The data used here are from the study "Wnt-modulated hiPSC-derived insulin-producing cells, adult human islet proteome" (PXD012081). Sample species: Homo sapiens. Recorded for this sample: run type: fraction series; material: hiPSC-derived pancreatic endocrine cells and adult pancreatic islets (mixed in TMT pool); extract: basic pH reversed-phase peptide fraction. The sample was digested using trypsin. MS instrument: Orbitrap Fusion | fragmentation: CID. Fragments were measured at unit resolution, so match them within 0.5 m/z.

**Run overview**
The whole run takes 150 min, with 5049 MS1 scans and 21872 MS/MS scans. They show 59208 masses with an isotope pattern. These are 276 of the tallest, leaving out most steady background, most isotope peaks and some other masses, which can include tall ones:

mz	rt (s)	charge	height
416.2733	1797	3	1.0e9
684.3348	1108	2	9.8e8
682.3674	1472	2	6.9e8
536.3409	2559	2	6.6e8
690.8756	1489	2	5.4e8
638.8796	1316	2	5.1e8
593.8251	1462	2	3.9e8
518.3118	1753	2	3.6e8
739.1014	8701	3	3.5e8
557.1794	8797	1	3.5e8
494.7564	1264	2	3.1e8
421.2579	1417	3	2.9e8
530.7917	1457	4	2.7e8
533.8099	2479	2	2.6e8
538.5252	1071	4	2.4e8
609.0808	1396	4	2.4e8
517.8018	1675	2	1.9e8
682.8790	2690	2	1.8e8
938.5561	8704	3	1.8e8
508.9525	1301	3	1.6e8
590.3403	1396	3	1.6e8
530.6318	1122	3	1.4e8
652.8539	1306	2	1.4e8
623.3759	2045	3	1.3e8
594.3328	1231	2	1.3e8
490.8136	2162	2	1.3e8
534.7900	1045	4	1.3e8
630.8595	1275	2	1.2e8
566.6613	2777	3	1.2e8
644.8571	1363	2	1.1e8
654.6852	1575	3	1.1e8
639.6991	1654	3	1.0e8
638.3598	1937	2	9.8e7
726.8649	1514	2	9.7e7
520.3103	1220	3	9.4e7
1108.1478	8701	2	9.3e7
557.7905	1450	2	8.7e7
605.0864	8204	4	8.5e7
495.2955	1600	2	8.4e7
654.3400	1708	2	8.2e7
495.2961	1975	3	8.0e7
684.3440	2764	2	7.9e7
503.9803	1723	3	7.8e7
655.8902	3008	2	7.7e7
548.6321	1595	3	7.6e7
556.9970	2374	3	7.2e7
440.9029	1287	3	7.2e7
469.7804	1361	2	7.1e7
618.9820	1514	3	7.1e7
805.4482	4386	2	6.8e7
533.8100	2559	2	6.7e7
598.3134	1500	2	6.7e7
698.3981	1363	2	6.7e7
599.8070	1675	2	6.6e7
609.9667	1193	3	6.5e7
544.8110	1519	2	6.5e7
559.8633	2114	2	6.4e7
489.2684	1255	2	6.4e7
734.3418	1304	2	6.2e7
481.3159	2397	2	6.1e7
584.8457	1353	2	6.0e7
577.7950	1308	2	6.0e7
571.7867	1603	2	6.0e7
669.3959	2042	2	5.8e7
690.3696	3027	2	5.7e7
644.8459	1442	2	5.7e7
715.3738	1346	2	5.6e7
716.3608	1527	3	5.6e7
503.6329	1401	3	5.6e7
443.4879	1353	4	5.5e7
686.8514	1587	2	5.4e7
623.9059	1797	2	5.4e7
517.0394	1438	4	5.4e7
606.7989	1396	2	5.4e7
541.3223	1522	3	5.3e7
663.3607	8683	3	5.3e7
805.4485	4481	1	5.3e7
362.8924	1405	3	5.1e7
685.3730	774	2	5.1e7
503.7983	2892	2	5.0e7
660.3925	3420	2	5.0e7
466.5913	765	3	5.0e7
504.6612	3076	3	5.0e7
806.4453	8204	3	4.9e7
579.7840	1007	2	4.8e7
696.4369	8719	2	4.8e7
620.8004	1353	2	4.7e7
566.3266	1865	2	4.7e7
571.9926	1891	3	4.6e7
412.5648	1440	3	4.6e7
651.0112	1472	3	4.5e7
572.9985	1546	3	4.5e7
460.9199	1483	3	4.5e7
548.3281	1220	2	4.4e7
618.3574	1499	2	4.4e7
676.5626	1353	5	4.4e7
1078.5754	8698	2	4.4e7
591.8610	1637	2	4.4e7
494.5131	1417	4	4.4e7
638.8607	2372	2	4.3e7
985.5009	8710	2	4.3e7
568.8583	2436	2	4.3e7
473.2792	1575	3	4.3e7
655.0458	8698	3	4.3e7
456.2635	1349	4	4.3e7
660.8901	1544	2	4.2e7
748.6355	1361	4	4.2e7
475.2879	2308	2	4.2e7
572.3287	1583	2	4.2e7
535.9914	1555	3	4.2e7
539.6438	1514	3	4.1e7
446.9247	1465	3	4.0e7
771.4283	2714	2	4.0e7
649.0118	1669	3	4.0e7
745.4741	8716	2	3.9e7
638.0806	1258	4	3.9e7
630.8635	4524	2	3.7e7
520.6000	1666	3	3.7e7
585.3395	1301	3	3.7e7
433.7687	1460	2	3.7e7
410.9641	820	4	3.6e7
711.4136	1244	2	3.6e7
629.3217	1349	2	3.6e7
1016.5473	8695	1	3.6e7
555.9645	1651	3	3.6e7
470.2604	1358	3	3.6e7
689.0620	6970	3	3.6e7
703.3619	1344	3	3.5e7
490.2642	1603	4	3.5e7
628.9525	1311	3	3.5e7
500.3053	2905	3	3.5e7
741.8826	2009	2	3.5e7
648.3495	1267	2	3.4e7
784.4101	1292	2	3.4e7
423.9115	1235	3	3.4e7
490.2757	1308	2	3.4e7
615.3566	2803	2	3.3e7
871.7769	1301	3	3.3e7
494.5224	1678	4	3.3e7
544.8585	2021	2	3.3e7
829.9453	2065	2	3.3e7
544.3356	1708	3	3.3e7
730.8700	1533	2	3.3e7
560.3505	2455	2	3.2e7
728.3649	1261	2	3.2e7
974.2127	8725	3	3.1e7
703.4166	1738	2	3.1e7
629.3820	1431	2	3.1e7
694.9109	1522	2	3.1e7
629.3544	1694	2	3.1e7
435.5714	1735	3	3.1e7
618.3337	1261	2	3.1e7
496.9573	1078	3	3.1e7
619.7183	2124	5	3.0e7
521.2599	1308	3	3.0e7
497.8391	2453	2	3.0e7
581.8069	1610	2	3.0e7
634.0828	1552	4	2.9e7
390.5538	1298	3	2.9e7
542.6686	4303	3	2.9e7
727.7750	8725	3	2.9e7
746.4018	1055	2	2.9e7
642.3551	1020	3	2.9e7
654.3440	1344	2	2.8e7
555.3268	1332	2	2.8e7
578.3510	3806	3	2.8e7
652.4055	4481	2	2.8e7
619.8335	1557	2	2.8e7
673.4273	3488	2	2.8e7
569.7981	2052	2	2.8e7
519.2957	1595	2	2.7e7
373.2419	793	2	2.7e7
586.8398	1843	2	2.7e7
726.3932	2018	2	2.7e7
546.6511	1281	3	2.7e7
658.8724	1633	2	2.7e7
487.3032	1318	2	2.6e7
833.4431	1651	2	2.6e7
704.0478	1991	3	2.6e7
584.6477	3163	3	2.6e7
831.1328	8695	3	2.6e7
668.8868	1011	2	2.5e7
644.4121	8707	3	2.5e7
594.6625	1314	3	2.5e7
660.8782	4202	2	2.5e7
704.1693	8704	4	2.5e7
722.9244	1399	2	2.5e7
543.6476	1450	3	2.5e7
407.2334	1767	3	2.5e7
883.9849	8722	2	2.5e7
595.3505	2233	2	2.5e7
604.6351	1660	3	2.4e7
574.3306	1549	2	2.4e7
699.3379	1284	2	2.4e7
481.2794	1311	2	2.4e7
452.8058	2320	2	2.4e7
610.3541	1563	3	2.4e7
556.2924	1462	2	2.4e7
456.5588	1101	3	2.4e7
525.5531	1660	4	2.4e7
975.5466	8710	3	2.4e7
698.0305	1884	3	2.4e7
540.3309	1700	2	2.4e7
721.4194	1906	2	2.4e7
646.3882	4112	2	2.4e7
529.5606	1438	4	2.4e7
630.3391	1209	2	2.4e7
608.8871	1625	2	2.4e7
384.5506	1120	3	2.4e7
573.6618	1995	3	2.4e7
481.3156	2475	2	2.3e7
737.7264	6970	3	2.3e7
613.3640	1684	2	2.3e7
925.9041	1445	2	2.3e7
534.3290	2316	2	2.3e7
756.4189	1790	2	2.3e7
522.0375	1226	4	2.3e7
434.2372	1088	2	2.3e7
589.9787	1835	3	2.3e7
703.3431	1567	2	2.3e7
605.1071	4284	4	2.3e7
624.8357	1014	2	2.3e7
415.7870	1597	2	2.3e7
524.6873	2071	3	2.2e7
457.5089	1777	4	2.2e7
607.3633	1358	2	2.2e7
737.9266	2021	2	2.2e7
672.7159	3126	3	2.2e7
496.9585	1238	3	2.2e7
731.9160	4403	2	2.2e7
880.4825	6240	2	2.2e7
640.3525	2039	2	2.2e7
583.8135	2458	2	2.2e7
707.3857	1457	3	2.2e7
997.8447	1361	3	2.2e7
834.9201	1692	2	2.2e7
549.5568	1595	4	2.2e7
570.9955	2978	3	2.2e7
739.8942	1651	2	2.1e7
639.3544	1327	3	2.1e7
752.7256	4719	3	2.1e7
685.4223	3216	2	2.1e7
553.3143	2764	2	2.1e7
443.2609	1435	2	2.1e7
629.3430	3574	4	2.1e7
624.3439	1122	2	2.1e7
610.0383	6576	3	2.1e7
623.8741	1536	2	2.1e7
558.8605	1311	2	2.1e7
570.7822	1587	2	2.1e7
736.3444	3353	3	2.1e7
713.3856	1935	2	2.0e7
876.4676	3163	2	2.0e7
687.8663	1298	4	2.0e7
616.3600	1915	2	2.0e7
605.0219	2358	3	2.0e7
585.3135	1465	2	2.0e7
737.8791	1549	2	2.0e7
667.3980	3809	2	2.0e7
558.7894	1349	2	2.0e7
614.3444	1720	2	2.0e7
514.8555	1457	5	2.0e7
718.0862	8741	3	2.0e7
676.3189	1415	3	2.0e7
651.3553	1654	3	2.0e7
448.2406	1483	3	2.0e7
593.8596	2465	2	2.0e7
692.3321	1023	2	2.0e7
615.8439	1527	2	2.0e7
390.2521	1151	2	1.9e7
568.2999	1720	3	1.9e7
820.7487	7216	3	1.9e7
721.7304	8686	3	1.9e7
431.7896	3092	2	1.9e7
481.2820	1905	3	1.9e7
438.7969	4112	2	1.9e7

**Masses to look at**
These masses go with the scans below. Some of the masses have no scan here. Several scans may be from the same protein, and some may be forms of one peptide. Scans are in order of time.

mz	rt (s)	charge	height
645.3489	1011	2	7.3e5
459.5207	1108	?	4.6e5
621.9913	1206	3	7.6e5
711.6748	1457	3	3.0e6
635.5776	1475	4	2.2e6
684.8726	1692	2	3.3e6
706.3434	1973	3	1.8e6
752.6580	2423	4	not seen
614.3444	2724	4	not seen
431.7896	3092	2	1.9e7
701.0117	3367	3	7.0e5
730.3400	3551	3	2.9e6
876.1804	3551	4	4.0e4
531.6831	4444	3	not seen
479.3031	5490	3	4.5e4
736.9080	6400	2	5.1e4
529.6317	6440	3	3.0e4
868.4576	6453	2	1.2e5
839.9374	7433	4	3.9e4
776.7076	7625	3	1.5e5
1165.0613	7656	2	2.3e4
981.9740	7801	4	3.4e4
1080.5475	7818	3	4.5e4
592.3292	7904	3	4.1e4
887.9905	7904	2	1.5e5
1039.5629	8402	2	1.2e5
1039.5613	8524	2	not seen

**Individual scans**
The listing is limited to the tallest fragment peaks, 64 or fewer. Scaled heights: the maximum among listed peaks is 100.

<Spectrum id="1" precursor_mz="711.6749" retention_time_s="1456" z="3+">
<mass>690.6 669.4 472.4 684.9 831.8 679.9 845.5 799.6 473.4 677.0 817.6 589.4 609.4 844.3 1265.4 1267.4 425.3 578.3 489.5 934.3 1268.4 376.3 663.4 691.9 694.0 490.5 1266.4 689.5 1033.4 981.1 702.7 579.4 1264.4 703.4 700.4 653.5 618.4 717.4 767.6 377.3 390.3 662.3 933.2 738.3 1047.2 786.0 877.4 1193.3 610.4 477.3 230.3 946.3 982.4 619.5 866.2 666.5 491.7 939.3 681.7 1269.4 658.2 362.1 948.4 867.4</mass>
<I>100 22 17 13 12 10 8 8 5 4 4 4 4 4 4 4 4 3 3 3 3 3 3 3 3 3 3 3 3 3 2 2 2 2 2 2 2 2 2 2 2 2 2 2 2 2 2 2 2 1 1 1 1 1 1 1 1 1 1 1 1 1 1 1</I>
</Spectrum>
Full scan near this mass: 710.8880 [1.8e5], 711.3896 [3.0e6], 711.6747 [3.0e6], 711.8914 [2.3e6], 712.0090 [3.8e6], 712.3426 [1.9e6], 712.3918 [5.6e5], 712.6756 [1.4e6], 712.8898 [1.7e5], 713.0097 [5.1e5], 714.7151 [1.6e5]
Leading candidate: [TMT6plex]-M[Oxidation]LVQC[Carbamidomethyl]M[Oxidation]QDQEHPSIR
ID confidence: high
Protein: Importin-5 (IPO5, O00410)
Fragment matches:
ion	m/z
y4	472.4
y4 M+1	473.4
b3	589.4
y5	609.4
y5 M+1	610.4
b11^2	831.8
b8	1267.4
b8 M+1	1268.4

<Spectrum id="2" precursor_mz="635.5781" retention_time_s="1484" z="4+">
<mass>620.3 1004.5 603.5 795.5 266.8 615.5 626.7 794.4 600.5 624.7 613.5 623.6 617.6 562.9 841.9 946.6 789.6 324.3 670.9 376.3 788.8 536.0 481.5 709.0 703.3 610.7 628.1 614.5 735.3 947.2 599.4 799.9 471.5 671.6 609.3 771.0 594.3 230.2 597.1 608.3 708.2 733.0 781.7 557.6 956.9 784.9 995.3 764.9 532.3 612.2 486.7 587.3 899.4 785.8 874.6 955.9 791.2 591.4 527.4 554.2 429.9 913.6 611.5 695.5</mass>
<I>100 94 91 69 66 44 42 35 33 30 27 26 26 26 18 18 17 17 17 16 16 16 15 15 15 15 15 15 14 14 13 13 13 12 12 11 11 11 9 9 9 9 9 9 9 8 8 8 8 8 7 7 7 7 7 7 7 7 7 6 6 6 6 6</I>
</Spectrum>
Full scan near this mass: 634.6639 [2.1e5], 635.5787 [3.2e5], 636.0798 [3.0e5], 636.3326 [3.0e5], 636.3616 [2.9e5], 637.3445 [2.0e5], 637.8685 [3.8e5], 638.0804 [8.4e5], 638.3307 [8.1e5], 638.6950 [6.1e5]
Leading candidate: [TMT6plex]-LLAREEEESESSTSDDK[TMT6plex]R
ID confidence: very high
Protein: Transcription termination factor 4, mitochondrial (MTERF4, Q7Z6M4)
Fragment matches:
ion	m/z
y2^2	266.8
y3^2	324.3
b6^2	471.5
b3	527.4
y2	532.3
b7^2	536.0
y8^2	562.9
b8^2	600.5
y10^2	670.9
y16^3	695.5
y11^2	735.3
b12^2	795.5
y12^2	799.9
a6	913.6
b15^2	947.2
b16^2	1004.5

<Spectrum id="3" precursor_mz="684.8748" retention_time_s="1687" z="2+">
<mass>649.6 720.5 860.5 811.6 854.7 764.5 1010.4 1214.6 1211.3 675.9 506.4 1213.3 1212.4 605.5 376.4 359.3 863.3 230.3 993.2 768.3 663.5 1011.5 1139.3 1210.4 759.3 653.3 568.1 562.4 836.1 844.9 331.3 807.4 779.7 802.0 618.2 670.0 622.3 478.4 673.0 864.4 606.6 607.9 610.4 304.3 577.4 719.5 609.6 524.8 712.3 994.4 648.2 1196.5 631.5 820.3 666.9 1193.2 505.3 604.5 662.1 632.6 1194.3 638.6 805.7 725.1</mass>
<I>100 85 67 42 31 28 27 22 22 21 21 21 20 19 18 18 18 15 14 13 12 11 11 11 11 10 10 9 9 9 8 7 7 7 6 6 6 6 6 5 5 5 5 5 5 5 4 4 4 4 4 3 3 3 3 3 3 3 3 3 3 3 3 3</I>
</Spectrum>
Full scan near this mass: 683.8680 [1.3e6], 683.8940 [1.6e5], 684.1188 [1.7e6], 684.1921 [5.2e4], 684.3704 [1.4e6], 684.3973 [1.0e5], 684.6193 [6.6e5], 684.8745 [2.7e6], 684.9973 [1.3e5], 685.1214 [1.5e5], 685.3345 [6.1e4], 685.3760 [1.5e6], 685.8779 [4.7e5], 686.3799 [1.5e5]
Leading candidate: [TMT6plex]-EFVDSGEK[TMT6plex]
ID confidence: very high
Protein: Proto-oncogene Wnt-1 (WNT1, P04628)
Fragment matches:
ion	m/z
a1	331.3
b1	359.3
y1	376.4
a2	478.4
y2	505.3
b2	506.4
y3	562.4
a3	577.4
b3	605.5
b3 M+1	606.6
y4-H2O	631.5
y4	649.6
prec-H2O^2	675.9
b4	720.5
y5	764.5
b5	807.4

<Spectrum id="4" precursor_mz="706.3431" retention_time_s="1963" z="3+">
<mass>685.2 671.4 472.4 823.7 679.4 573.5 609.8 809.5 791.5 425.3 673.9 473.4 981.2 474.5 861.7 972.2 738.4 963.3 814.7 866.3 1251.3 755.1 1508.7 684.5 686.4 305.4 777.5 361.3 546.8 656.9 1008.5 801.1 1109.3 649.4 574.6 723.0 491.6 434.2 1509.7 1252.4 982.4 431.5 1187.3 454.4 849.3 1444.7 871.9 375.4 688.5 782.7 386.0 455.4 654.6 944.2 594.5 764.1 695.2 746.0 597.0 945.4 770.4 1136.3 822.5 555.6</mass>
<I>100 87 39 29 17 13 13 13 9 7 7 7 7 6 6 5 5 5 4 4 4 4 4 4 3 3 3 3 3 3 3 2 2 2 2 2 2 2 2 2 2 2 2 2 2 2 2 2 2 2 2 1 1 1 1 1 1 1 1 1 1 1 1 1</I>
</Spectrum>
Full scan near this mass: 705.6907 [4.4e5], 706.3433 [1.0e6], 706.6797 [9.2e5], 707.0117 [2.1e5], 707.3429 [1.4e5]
Compared with scan 1, the neutral mass is about 16.00 Da lighter. Shared peaks include that scan's y4. Moved by the same mass, divided by the ion's charge: scan 1's b3 to 573.5, b11^2 to 823.7.
Leading candidate: [TMT6plex]-MLVQC[Carbamidomethyl]M[Oxidation]QDQEHPSIR
ID confidence: very high
Protein: Importin-5 (IPO5, O00410)
Fragment matches:
ion	m/z
y5^2	305.4
b1	361.3
y4	472.4
y4 M+1	473.4
y8^2	491.6
b3	573.5
b3 M+1	574.6
b4-NH3	684.5
y6	738.4
b10^2	755.1
b11^2	823.7
b5	861.7
b14^2	972.2
b6	1008.5
b10	1508.7
b10 M+1	1509.7

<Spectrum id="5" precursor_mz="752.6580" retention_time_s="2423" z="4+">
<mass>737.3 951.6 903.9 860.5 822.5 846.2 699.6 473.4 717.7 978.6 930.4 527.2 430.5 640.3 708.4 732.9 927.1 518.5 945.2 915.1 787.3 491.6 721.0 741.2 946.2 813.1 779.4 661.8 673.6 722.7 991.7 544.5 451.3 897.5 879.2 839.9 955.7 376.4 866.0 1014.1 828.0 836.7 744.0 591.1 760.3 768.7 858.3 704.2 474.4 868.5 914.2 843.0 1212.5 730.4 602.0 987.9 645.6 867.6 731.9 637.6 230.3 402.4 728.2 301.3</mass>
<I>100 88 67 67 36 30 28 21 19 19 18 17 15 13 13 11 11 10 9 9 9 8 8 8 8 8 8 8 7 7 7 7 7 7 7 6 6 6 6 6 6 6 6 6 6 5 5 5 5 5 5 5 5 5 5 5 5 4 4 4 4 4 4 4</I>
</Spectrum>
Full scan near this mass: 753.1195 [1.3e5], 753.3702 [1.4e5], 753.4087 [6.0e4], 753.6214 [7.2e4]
Leading candidate: [TMT6plex]-AEPPK[TMT6plex]APEQEQAAPGPAAGGEAPK[TMT6plex], carrying a sodium ion in place of a proton (+21.982 Da) at an undetermined site
ID confidence: high
Protein: Brain acid soluble protein 1 (BASP1, P80723)
Fragment matches:
ion	m/z
b1	301.3
y1	376.4
y2	473.4
y2 M+1	474.4
b5^2	491.6
b3	527.2
y3	544.5
b8^2	640.3
y13^2	661.8
y4	673.6
y5	730.4
y6	787.3
y22^3	860.5
b12^2	879.2
y17^2	930.4
y18^2	978.6
b15^2	991.7
y19^2	1014.1

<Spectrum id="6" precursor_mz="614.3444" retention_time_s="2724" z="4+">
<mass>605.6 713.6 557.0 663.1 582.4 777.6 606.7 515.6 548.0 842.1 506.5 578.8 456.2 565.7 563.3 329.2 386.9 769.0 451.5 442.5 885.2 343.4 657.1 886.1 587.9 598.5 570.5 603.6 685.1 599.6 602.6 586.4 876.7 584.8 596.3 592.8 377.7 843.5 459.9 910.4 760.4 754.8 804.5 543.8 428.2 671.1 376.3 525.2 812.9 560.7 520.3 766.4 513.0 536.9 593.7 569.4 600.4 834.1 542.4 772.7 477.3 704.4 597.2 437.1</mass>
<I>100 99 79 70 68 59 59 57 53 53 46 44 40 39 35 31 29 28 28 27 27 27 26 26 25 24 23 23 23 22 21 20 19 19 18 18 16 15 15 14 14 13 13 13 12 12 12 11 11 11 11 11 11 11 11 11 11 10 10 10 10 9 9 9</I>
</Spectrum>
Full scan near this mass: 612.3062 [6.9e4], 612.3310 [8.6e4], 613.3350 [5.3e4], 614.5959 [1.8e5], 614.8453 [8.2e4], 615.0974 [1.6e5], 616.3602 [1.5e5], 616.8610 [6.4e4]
Leading candidate: [TMT6plex]-SC[Carbamidomethyl]AHSEQTLSLTPAK[TMT6plex]PIR
ID confidence: very high
Protein: Probable E3 ubiquitin-protein ligase HECTD4 (HECTD4, Q9Y4D8)
Fragment matches:
ion	m/z
b4^2	343.4
b5^2	386.9
b6^2	451.5
b2	477.3
a3	520.3
b8^2	565.7
y10^2	663.1
y11^2 or y17^3	713.6
y12^2	777.6
y13^2	842.1

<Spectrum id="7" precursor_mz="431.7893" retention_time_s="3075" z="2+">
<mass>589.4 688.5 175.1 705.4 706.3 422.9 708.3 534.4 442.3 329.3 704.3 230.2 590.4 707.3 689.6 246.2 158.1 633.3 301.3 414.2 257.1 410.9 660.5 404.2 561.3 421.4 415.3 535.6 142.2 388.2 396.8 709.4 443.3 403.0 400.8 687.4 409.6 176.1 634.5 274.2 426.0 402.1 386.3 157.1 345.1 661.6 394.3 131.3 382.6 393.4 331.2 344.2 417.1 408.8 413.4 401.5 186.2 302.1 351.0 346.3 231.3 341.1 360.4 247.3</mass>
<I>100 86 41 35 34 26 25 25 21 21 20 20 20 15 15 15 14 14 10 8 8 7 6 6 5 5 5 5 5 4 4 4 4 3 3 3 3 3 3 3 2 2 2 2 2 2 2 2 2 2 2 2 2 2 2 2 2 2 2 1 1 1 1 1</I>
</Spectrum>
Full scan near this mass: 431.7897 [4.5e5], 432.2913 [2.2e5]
Leading candidate: unassigned

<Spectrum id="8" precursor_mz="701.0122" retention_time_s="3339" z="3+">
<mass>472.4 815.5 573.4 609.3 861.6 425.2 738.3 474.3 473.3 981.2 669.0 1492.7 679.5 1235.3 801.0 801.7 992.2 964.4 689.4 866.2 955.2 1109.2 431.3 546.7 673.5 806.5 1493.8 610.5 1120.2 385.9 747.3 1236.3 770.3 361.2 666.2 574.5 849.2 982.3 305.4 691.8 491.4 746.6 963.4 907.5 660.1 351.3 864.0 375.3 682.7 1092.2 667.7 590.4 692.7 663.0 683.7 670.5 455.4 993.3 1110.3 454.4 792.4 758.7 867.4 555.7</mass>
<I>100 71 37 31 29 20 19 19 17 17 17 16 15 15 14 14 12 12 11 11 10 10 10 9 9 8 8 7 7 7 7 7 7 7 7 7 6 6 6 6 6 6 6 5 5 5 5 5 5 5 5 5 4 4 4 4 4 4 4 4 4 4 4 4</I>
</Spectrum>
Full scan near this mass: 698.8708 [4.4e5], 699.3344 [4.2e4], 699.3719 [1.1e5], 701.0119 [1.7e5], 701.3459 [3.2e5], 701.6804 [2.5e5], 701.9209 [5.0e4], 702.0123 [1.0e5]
Relative to scan 4, the neutral mass is about 15.99 Da lighter. Recurring here: scan 4's b1, b3, b5, y4, y5^2, y6 and y8^2. Shifted by that mass, divided by the ion's charge: that scan's b6 to 992.2, b10 to 1492.7, b11^2 to 815.5.
Leading candidate: [TMT6plex]-MLVQC[Carbamidomethyl]MQDQEHPSIR
ID confidence: very high
Protein: Importin-5 (IPO5, O00410)
Fragment matches:
ion	m/z
y5^2	305.4
b1	361.2
y3	375.3
y7-NH3^2 or y7-H2O^2	425.2
b5^2	431.3
y4-H2O	454.4
y4	472.4
y4 M+1	473.3
b2	474.3
y8^2	491.4
y9-NH3^2 or y9-H2O^2	546.7
b3	573.4
b3 M+1	574.5
y5	609.3
y5 M+1	610.5
y11-H2O^2	691.8
y6	738.3
b11-H2O^2	806.5
b11^2	815.5
b5	861.6
b12^2	864.0
y7	866.2
y7 M+1	867.4
b13^2	907.5
b14-H2O^2	955.2
y8-H2O	963.4
y8	981.2
y8 M+1	982.3
b6	992.2
b6 M+1	993.3
b8	1235.3
b8 M+1	1236.3
b10	1492.7
b10 M+1	1493.8

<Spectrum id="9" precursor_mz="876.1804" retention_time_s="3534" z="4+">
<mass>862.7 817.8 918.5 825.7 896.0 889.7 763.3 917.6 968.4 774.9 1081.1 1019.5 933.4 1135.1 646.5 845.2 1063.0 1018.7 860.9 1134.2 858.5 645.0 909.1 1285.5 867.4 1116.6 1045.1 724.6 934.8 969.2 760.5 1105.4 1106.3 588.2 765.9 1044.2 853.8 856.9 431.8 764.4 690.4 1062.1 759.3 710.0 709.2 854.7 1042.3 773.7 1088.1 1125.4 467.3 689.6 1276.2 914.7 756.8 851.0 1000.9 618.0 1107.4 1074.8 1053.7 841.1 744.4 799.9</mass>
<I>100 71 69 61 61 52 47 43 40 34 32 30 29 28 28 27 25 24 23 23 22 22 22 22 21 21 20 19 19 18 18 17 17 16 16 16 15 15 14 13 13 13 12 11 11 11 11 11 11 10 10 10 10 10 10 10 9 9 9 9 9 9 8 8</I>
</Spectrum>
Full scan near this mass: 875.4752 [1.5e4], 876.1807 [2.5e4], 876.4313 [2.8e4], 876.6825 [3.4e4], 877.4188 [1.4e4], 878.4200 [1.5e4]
Leading candidate: [TMT6plex]-ADFTVVAGDEGSSTTGGSSEENK[TMT6plex]GPSGSAVSR
ID confidence: very high
Protein: DNA ligase 3 (LIG3, P49916)
Fragment matches:
ion	m/z
y11^2	645.0
y8	760.5
b5	763.3
b5 M+1	764.4
y14^2 or y9	817.8
b6	862.7
y16^2	889.7
b7	933.4
y18^2	968.4

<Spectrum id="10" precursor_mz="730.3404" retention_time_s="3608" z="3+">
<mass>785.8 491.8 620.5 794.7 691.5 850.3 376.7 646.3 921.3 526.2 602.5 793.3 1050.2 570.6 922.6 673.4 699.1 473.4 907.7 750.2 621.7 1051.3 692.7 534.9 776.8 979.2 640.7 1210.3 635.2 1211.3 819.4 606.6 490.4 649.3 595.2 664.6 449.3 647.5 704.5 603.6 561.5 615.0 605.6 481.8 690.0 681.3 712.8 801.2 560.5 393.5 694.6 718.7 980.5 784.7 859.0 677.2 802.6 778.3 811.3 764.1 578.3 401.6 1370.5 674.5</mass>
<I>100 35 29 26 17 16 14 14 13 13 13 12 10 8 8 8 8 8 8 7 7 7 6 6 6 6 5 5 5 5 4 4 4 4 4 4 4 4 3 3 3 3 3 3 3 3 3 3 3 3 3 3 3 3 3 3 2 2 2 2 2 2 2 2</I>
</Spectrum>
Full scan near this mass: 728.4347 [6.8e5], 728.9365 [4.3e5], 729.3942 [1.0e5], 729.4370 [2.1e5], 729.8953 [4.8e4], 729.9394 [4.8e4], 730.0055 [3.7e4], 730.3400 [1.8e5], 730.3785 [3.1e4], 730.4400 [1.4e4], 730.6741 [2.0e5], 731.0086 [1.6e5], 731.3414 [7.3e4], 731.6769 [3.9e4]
Leading candidate: unidentified

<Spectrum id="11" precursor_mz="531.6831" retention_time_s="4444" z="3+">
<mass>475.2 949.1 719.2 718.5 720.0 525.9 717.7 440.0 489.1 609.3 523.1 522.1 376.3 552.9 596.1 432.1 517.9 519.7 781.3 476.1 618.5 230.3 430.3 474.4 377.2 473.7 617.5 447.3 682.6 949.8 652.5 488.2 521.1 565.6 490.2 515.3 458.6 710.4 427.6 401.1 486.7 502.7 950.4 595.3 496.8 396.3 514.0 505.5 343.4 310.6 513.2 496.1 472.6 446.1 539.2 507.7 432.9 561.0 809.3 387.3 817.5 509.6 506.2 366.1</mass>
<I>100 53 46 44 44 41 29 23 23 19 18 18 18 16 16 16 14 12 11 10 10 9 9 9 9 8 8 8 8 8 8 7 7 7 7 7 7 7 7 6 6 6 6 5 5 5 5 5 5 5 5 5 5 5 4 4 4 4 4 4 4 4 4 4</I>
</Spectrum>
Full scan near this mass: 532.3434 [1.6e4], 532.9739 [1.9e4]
Leading candidate: [TMT6plex]-FLK[TMT6plex]EQIK[TMT6plex]
ID confidence: very low
Alternatives: [TMT6plex]-FK[TMT6plex]ELQIK[TMT6plex] [very low]
Protein: Lupus La protein (SSB, P05455), if the peptide is right
Fragment matches (best match):
ion	m/z
y1	376.3
b4^2 or y2	489.1
prec-H2O^3	525.9
b6^2 or y6^2	609.3
y3	617.5

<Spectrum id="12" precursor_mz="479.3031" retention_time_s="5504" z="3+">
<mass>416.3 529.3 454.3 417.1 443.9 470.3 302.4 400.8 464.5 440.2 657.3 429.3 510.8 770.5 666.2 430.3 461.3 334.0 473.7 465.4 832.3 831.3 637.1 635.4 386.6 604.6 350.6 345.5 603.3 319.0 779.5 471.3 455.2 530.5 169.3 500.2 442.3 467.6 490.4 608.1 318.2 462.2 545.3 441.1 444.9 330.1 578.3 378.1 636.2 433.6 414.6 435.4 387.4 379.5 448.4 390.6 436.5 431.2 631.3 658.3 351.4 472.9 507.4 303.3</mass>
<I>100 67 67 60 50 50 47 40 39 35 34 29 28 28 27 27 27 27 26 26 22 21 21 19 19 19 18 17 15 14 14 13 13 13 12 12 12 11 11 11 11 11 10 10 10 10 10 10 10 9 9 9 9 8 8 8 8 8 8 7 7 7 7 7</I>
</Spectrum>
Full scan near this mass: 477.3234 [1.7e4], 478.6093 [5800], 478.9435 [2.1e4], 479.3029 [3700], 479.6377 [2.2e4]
Leading candidate: [TMT6plex]-SLVQLHLAGLR
ID confidence: very high
Protein: F-box/LRR-repeat protein 15 (FBXL15, Q9H469)
Fragment matches:
ion	m/z
y6^2	334.0
y7^2	390.6
y4	416.3
y8^2 or b6^2	454.3
b7^2	510.8
y5 or b3	529.3
b10^2	631.3
b4	657.3
b4 M+1	658.3
y6	666.2
b5	770.5
y7	779.5

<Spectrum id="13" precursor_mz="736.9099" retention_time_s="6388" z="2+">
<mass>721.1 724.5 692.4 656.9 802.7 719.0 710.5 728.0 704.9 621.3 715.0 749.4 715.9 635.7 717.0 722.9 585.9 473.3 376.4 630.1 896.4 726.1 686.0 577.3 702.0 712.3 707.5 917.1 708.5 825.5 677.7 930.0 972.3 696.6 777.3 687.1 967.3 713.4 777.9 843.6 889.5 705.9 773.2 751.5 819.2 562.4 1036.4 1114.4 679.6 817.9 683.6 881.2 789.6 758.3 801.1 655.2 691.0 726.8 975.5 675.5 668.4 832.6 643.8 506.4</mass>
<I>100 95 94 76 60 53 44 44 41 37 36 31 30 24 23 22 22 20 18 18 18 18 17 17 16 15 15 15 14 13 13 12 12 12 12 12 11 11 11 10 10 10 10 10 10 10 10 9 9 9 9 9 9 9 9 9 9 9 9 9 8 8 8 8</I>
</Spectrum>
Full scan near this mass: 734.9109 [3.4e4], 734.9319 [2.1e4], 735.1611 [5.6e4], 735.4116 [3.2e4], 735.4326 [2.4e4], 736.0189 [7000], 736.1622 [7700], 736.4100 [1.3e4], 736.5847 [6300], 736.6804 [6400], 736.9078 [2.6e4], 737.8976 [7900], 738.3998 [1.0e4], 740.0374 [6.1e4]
Leading candidate: [TMT6plex]-EFAFPPPVSPR
ID confidence: high
Protein: E3 ubiquitin-protein ligase CBL-B (CBLB, Q13191)
Fragment matches:
ion	m/z
b2	506.4
b3	577.3
b4	724.5
prec-H2O^2	728.0
y7	749.4
y8	896.4

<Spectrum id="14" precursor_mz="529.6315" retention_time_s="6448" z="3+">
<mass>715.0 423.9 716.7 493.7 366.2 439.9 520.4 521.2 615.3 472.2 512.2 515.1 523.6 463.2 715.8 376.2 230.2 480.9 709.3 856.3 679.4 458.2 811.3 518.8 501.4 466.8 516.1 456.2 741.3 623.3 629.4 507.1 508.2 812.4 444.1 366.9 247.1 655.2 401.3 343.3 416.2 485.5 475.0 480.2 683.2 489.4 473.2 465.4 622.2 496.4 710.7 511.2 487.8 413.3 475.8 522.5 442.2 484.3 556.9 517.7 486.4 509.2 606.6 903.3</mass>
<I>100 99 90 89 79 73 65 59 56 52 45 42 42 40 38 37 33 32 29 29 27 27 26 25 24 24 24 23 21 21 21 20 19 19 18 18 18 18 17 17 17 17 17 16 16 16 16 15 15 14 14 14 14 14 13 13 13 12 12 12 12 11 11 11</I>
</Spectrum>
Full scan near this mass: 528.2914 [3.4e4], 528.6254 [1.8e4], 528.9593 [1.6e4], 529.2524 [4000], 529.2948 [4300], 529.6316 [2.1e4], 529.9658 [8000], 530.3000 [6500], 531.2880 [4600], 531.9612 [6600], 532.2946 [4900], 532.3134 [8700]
Leading candidate: unidentified

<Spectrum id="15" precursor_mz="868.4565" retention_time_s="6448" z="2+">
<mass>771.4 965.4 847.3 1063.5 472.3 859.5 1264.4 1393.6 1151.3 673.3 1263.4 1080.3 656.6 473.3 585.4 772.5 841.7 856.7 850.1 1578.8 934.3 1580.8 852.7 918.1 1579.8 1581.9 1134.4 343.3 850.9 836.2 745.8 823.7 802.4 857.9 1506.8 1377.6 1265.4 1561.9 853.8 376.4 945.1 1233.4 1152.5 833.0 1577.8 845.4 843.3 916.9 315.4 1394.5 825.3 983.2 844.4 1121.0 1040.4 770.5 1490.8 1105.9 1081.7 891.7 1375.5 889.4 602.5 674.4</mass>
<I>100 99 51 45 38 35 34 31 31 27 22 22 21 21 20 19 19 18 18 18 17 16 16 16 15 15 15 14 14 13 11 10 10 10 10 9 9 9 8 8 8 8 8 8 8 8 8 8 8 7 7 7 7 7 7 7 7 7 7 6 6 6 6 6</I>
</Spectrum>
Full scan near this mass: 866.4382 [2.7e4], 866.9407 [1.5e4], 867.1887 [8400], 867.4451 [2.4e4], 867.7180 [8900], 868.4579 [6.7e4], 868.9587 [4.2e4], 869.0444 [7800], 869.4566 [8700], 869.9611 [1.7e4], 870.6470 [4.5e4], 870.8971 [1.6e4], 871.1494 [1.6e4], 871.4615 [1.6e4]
Leading candidate: [TMT6plex]-LELADYEAENLAR
ID confidence: very high
Protein: Regulator of G-protein signaling 6 (RGS6, P49758)
Fragment matches:
ion	m/z
a1	315.4
b1	343.3
b2	472.3
b3	585.4
y5	602.5
b4	656.6
y6	673.3
y6 M+1	674.4
b5	771.4
b5 M+1	772.5
y7	802.4
prec-H2O^2	859.5
b6	934.3
y8	965.4
b7	1063.5
y9	1080.3
b8 or y10-NH3	1134.4
y10	1151.3
y10 M+1	1152.5
b9	1263.4
y11	1264.4
y11 M+1	1265.4
y12-H2O	1375.5
b10	1377.6
y12	1393.6
y12 M+1	1394.5
b11	1490.8
b12	1561.9

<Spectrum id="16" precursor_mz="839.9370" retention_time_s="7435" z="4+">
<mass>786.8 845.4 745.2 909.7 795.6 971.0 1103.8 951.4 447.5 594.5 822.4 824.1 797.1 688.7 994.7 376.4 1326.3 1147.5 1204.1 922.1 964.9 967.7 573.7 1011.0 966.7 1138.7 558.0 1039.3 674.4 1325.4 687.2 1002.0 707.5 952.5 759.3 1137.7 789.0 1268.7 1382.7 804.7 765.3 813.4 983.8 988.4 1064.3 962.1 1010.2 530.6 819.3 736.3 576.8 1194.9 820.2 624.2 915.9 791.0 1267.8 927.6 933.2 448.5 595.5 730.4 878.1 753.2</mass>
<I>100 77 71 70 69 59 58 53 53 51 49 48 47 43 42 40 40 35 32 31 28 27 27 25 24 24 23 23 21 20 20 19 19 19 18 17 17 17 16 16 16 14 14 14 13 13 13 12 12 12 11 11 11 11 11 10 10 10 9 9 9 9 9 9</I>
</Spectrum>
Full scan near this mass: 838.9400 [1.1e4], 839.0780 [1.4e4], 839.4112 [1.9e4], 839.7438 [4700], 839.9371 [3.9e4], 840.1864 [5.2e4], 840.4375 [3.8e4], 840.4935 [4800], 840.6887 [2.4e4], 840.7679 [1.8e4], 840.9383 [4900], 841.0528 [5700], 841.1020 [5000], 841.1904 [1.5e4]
Leading candidate: [TMT6plex]-K[TMT6plex]QEDSVTELTVEDSGESLEDLM[Oxidation]AK[TMT6plex]
ID confidence: very high
Protein: Ubiquitin-like modifier-activating enzyme 5 (UBA5, Q9GZZ9)
Fragment matches:
ion	m/z
y1	376.4
y2	447.5
y2 M+1	448.5
b6^2	573.7
y3	594.5
y3 M+1	595.5
b7^2	624.2
b8^2	688.7
y4	707.5
b9^2	745.2
b10^2	795.6
y5	822.4
b11^2	845.4
b12^2	909.7
b15^2	1039.3
b16^2	1103.8
b17^2	1147.5
b18-H2O^2	1194.9
b18^2	1204.1

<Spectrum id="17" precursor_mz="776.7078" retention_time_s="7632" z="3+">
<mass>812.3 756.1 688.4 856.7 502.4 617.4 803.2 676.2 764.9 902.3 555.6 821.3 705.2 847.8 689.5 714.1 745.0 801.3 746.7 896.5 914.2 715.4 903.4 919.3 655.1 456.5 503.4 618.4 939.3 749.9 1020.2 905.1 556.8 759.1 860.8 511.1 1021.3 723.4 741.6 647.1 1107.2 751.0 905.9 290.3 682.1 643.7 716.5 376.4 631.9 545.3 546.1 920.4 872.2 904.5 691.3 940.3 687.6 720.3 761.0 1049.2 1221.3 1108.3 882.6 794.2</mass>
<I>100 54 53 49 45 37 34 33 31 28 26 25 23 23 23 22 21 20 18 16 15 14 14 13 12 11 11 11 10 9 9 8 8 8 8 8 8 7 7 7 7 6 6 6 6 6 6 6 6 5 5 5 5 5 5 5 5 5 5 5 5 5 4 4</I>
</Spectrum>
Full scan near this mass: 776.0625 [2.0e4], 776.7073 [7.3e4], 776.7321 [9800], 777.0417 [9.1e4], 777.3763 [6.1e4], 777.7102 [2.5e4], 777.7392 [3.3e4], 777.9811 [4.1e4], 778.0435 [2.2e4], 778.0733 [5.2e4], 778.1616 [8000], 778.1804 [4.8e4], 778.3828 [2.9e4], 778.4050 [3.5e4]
Leading candidate: [TMT6plex]-LIVC[Carbamidomethyl]GM[Oxidation]TSN[Deamidated]GFTIADPDDR
ID confidence: high
Protein: RNA-binding protein RO60 (RO60, P10155)
Fragment matches:
ion	m/z
y2	290.3
b2	456.5
y4	502.4
y4 M+1	503.4
b3	555.6
y5	617.4
y5 M+1	618.4
y12^2	655.1
y6	688.4
y6 M+1	689.5
y13^2 or b11-H2O^2	705.2
b11^2	714.1
b4	715.4
b4 M+1	716.5
y7	801.3
b13-H2O^2	812.3
b13^2	821.3
b14^2	856.7
y8	902.3
y8 M+1	903.4
b15-H2O^2	905.1
b15^2	914.2
b6	919.3
b6 M+1	920.4
b17^2	1020.2

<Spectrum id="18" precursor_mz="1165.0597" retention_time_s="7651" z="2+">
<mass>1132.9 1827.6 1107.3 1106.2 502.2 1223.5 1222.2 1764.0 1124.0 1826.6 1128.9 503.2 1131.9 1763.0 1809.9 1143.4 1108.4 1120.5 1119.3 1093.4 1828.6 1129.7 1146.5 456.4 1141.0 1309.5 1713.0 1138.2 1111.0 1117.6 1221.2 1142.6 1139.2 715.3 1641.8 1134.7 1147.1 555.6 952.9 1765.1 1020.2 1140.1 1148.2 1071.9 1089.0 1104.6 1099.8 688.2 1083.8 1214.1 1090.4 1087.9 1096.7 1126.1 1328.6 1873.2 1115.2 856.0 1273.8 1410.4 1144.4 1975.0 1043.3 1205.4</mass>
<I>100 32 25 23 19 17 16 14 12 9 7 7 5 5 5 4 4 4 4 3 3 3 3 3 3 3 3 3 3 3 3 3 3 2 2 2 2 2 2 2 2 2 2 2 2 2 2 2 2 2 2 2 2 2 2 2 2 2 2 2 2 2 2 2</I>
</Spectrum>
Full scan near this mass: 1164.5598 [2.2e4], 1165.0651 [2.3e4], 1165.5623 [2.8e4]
Leading candidate: unassigned

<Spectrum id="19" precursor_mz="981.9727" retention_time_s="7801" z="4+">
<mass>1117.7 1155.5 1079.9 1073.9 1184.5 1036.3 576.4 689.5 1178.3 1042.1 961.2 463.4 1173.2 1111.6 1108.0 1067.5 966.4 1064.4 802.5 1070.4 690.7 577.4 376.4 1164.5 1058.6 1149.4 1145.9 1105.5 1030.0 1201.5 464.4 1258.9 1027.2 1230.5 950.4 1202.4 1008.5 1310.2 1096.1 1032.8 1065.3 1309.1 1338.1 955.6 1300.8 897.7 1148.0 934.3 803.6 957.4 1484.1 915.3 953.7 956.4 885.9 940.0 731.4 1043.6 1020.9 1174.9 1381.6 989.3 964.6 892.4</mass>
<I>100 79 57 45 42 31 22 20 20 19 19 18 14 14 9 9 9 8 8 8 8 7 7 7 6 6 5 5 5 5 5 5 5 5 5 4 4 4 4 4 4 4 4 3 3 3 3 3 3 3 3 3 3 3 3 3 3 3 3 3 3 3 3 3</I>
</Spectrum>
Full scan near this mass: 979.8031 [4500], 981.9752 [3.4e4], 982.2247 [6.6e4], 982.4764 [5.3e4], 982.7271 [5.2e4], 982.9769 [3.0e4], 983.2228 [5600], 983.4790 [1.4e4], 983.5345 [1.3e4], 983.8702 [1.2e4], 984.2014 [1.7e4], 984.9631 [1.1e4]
Leading candidate: [TMT6plex]-EC[Carbamidomethyl]EHC[Carbamidomethyl]DC[Carbamidomethyl]LQGFQLTHSLGGGTGSGM[Oxidation]GTLLISK[TMT6plex]
ID confidence: very high
Protein: Tubulin beta-6 chain (TUBB6, Q9BUF5)
Fragment matches:
ion	m/z
y1	376.4
y2	463.4
y2 M+1	464.4
y3	576.4
y3 M+1	577.4
y4	689.5
y4 M+1	690.7
b9^2	731.4
y5	802.5
y5 M+1	803.6
b28^3	1079.9
b17^2	1173.2
b31-H2O^3 or b31-NH3^3	1178.3
b18^2	1201.5
b21^2	1309.1

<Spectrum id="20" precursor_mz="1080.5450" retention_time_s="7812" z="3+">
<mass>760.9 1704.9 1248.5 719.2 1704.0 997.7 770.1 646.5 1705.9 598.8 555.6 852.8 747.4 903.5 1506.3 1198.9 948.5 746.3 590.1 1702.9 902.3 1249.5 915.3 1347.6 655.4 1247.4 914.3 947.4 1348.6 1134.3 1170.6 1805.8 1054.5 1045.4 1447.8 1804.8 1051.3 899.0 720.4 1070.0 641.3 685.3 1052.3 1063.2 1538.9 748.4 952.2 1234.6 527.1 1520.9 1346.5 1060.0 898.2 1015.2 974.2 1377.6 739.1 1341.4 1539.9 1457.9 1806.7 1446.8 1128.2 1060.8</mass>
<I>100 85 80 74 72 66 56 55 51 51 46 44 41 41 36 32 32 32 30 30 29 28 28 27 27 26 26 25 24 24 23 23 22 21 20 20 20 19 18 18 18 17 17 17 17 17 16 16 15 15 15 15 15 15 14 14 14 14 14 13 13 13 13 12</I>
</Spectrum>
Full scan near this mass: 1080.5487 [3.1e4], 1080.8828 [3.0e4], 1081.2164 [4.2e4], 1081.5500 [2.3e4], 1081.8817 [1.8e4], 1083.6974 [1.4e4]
Leading candidate: [TMT6plex]-VAGVETQHGSIQTPC[Carbamidomethyl]VVNC[Carbamidomethyl]AGVWASAVGR
ID confidence: high
Protein: Sarcosine dehydrogenase, mitochondrial (SARDH, Q9UL12)
Fragment matches:
ion	m/z
b5	685.3
b12^2	719.2
y7	746.3
y24^3	852.8
b15^2	898.2
y9 or y17^2	902.3
b7	914.3
b16^2 or y27^3	947.4
b18^2	1054.5
b19^2	1134.3
y12 or b22^2	1247.4
y13	1346.5
y16	1702.9

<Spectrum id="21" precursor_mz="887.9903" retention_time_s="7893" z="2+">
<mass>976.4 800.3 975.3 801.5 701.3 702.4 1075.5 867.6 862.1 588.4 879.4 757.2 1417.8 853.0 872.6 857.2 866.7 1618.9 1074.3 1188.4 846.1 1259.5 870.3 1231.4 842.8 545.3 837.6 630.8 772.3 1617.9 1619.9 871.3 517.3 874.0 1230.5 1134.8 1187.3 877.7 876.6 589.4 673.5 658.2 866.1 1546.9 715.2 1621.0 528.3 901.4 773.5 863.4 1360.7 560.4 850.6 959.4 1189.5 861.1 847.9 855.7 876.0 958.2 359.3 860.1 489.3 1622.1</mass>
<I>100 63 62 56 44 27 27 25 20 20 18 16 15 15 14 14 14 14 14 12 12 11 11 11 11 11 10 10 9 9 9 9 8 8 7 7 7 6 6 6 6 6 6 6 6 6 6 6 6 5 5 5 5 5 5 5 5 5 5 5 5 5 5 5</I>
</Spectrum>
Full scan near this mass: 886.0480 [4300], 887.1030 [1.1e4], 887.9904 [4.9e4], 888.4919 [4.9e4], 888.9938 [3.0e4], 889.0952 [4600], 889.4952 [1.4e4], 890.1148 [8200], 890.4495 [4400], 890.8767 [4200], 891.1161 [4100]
Leading candidate: [TMT6plex]-EGTALVPYGLPC[Carbamidomethyl]IR
ID confidence: very high
Protein: Golgi-specific brefeldin A-resistance guanine nucleotide exchange factor 1 (GBF1, Q92538)
Fragment matches:
ion	m/z
b1	359.3
a3	489.3
b3	517.3
y4	545.3
a4	560.4
b4	588.4
b4 M+1	589.4
y5	658.2
a5	673.5
b5	701.3
y6	715.2
a6	772.3
b6	800.3
y8-NH3	958.2
y8	975.3
y9	1074.3
b10	1230.5

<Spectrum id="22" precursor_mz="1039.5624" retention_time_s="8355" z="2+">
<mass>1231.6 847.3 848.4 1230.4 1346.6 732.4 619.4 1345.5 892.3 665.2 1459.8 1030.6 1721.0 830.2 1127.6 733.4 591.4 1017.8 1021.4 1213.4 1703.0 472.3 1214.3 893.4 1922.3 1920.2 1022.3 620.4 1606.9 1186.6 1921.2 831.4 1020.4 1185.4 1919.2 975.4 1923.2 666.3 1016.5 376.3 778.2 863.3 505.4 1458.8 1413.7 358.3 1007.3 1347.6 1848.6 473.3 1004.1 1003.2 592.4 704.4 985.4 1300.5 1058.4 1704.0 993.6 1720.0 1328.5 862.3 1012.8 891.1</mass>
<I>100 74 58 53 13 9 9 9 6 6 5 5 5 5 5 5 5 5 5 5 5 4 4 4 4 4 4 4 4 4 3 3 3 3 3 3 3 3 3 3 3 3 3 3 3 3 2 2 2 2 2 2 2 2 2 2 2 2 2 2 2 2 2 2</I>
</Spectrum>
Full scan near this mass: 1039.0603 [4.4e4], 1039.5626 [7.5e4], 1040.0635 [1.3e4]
Leading candidate: [TMT6plex]-QNFIDPLQNLC[Carbamidomethyl]EK[TMT6plex] at M+1
ID confidence: high
Alternatives: [TMT6plex]-QFNATTIPENDIEK[TMT6plex] [very low]
Protein: Endophilin-A2 (SH3GL1, Q99961)
Fragment matches (best match):
ion	m/z
y1	376.3
b2	472.3
y2	505.4
a3	591.4
b3	619.4
b3 M+1	620.4
y3	665.2
y3 M+1	666.3
b4	732.4
b4 M+1	733.4
y4	778.2
b5-NH3	830.2
b5-NH3 M+1	831.4
b5	847.3
y5	892.3
y5 M+1	893.4
y6	1020.4
b8	1185.4
y8-NH3	1213.4
y8-NH3 M+1	1214.3
y8	1230.4
y9	1345.5
y10	1458.8

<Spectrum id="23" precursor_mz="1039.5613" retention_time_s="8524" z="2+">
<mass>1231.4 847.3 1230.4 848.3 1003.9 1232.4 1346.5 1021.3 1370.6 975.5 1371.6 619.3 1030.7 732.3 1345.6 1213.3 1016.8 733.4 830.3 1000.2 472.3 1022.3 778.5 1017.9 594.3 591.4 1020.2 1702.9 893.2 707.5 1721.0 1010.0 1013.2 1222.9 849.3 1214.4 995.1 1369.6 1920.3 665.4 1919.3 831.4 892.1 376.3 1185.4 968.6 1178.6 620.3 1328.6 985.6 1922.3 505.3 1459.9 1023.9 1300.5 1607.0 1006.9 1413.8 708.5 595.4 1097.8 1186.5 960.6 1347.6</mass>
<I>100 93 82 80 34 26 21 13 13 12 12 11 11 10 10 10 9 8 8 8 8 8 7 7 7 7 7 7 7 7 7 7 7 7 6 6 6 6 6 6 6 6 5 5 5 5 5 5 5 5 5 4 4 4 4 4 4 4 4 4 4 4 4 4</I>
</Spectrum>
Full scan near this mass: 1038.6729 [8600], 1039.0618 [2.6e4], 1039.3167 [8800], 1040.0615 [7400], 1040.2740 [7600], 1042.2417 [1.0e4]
Leading candidate: [TMT6plex]-QNFIDPLQNLC[Carbamidomethyl]EK[TMT6plex] at M+1
ID confidence: high
Alternatives: [TMT6plex]-QFNATTIPENDIEK[TMT6plex] [very low]
Protein: Endophilin-A2 (SH3GL1, Q99961)
Fragment matches (best match):
ion	m/z
y1	376.3
b2	472.3
y2	505.3
a3	591.4
b3	619.3
b3 M+1	620.3
y3	665.4
b4	732.3
y4	778.5
b5-NH3	830.3
b5-NH3 M+1	831.4
b5	847.3
y6	1020.2
b8	1185.4
b8 M+1	1186.5
y8-NH3	1213.3
y8-NH3 M+1	1214.4
y8	1230.4
y9-NH3	1328.6
y9	1345.6

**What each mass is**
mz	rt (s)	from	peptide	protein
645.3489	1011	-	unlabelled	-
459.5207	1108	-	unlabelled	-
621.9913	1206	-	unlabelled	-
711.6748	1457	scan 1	[TMT6plex]-M[Oxidation]LVQC[Carbamidomethyl]M[Oxidation]QDQEHPSIR	IPO5
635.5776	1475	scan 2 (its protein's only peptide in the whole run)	[TMT6plex]-LLAREEEESESSTSDDK[TMT6plex]R	MTERF4 (rests on one peptide)
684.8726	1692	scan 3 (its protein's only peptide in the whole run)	[TMT6plex]-EFVDSGEK[TMT6plex]	WNT1 (rests on one peptide)
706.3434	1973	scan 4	[TMT6plex]-MLVQC[Carbamidomethyl]M[Oxidation]QDQEHPSIR	IPO5
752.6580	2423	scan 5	[TMT6plex]-AEPPK[TMT6plex]APEQEQAAPGPAAGGEAPK[TMT6plex] plus a sodium ion in place of a proton (+21.982 Da), site not determined	BASP1
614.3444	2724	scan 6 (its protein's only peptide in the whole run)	[TMT6plex]-SC[Carbamidomethyl]AHSEQTLSLTPAK[TMT6plex]PIR	HECTD4 (rests on one peptide)
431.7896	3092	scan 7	unlabelled	-
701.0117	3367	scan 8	[TMT6plex]-MLVQC[Carbamidomethyl]MQDQEHPSIR	IPO5
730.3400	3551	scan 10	unlabelled	-
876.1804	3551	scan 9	[TMT6plex]-ADFTVVAGDEGSSTTGGSSEENK[TMT6plex]GPSGSAVSR	LIG3
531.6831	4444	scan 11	[TMT6plex]-FLK[TMT6plex]EQIK[TMT6plex] (only a guess)	SSB, if the peptide is right
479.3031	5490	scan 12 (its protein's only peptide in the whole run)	[TMT6plex]-SLVQLHLAGLR	FBXL15 (rests on one peptide)
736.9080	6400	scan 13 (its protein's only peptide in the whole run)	[TMT6plex]-EFAFPPPVSPR	CBLB (rests on one peptide)
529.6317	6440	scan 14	unlabelled	-
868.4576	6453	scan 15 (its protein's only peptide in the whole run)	[TMT6plex]-LELADYEAENLAR	RGS6 (rests on one peptide)
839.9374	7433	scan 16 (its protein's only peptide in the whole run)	[TMT6plex]-K[TMT6plex]QEDSVTELTVEDSGESLEDLM[Oxidation]AK[TMT6plex]	UBA5 (rests on one peptide)
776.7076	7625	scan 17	[TMT6plex]-LIVC[Carbamidomethyl]GM[Oxidation]TSN[Deamidated]GFTIADPDDR	RO60
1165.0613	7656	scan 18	unlabelled	-
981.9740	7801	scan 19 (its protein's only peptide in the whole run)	[TMT6plex]-EC[Carbamidomethyl]EHC[Carbamidomethyl]DC[Carbamidomethyl]LQGFQLTHSLGGGTGSGM[Oxidation]GTLLISK[TMT6plex]	TUBB6 (rests on one peptide)
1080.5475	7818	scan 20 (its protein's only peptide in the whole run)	[TMT6plex]-VAGVETQHGSIQTPC[Carbamidomethyl]VVNC[Carbamidomethyl]AGVWASAVGR	SARDH (rests on one peptide)
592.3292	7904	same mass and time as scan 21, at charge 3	[TMT6plex]-EGTALVPYGLPC[Carbamidomethyl]IR	GBF1
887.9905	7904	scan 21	[TMT6plex]-EGTALVPYGLPC[Carbamidomethyl]IR	GBF1
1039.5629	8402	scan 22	[TMT6plex]-QNFIDPLQNLC[Carbamidomethyl]EK[TMT6plex] at M+1	SH3GL1
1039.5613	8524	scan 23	[TMT6plex]-QNFIDPLQNLC[Carbamidomethyl]EK[TMT6plex] at M+1	SH3GL1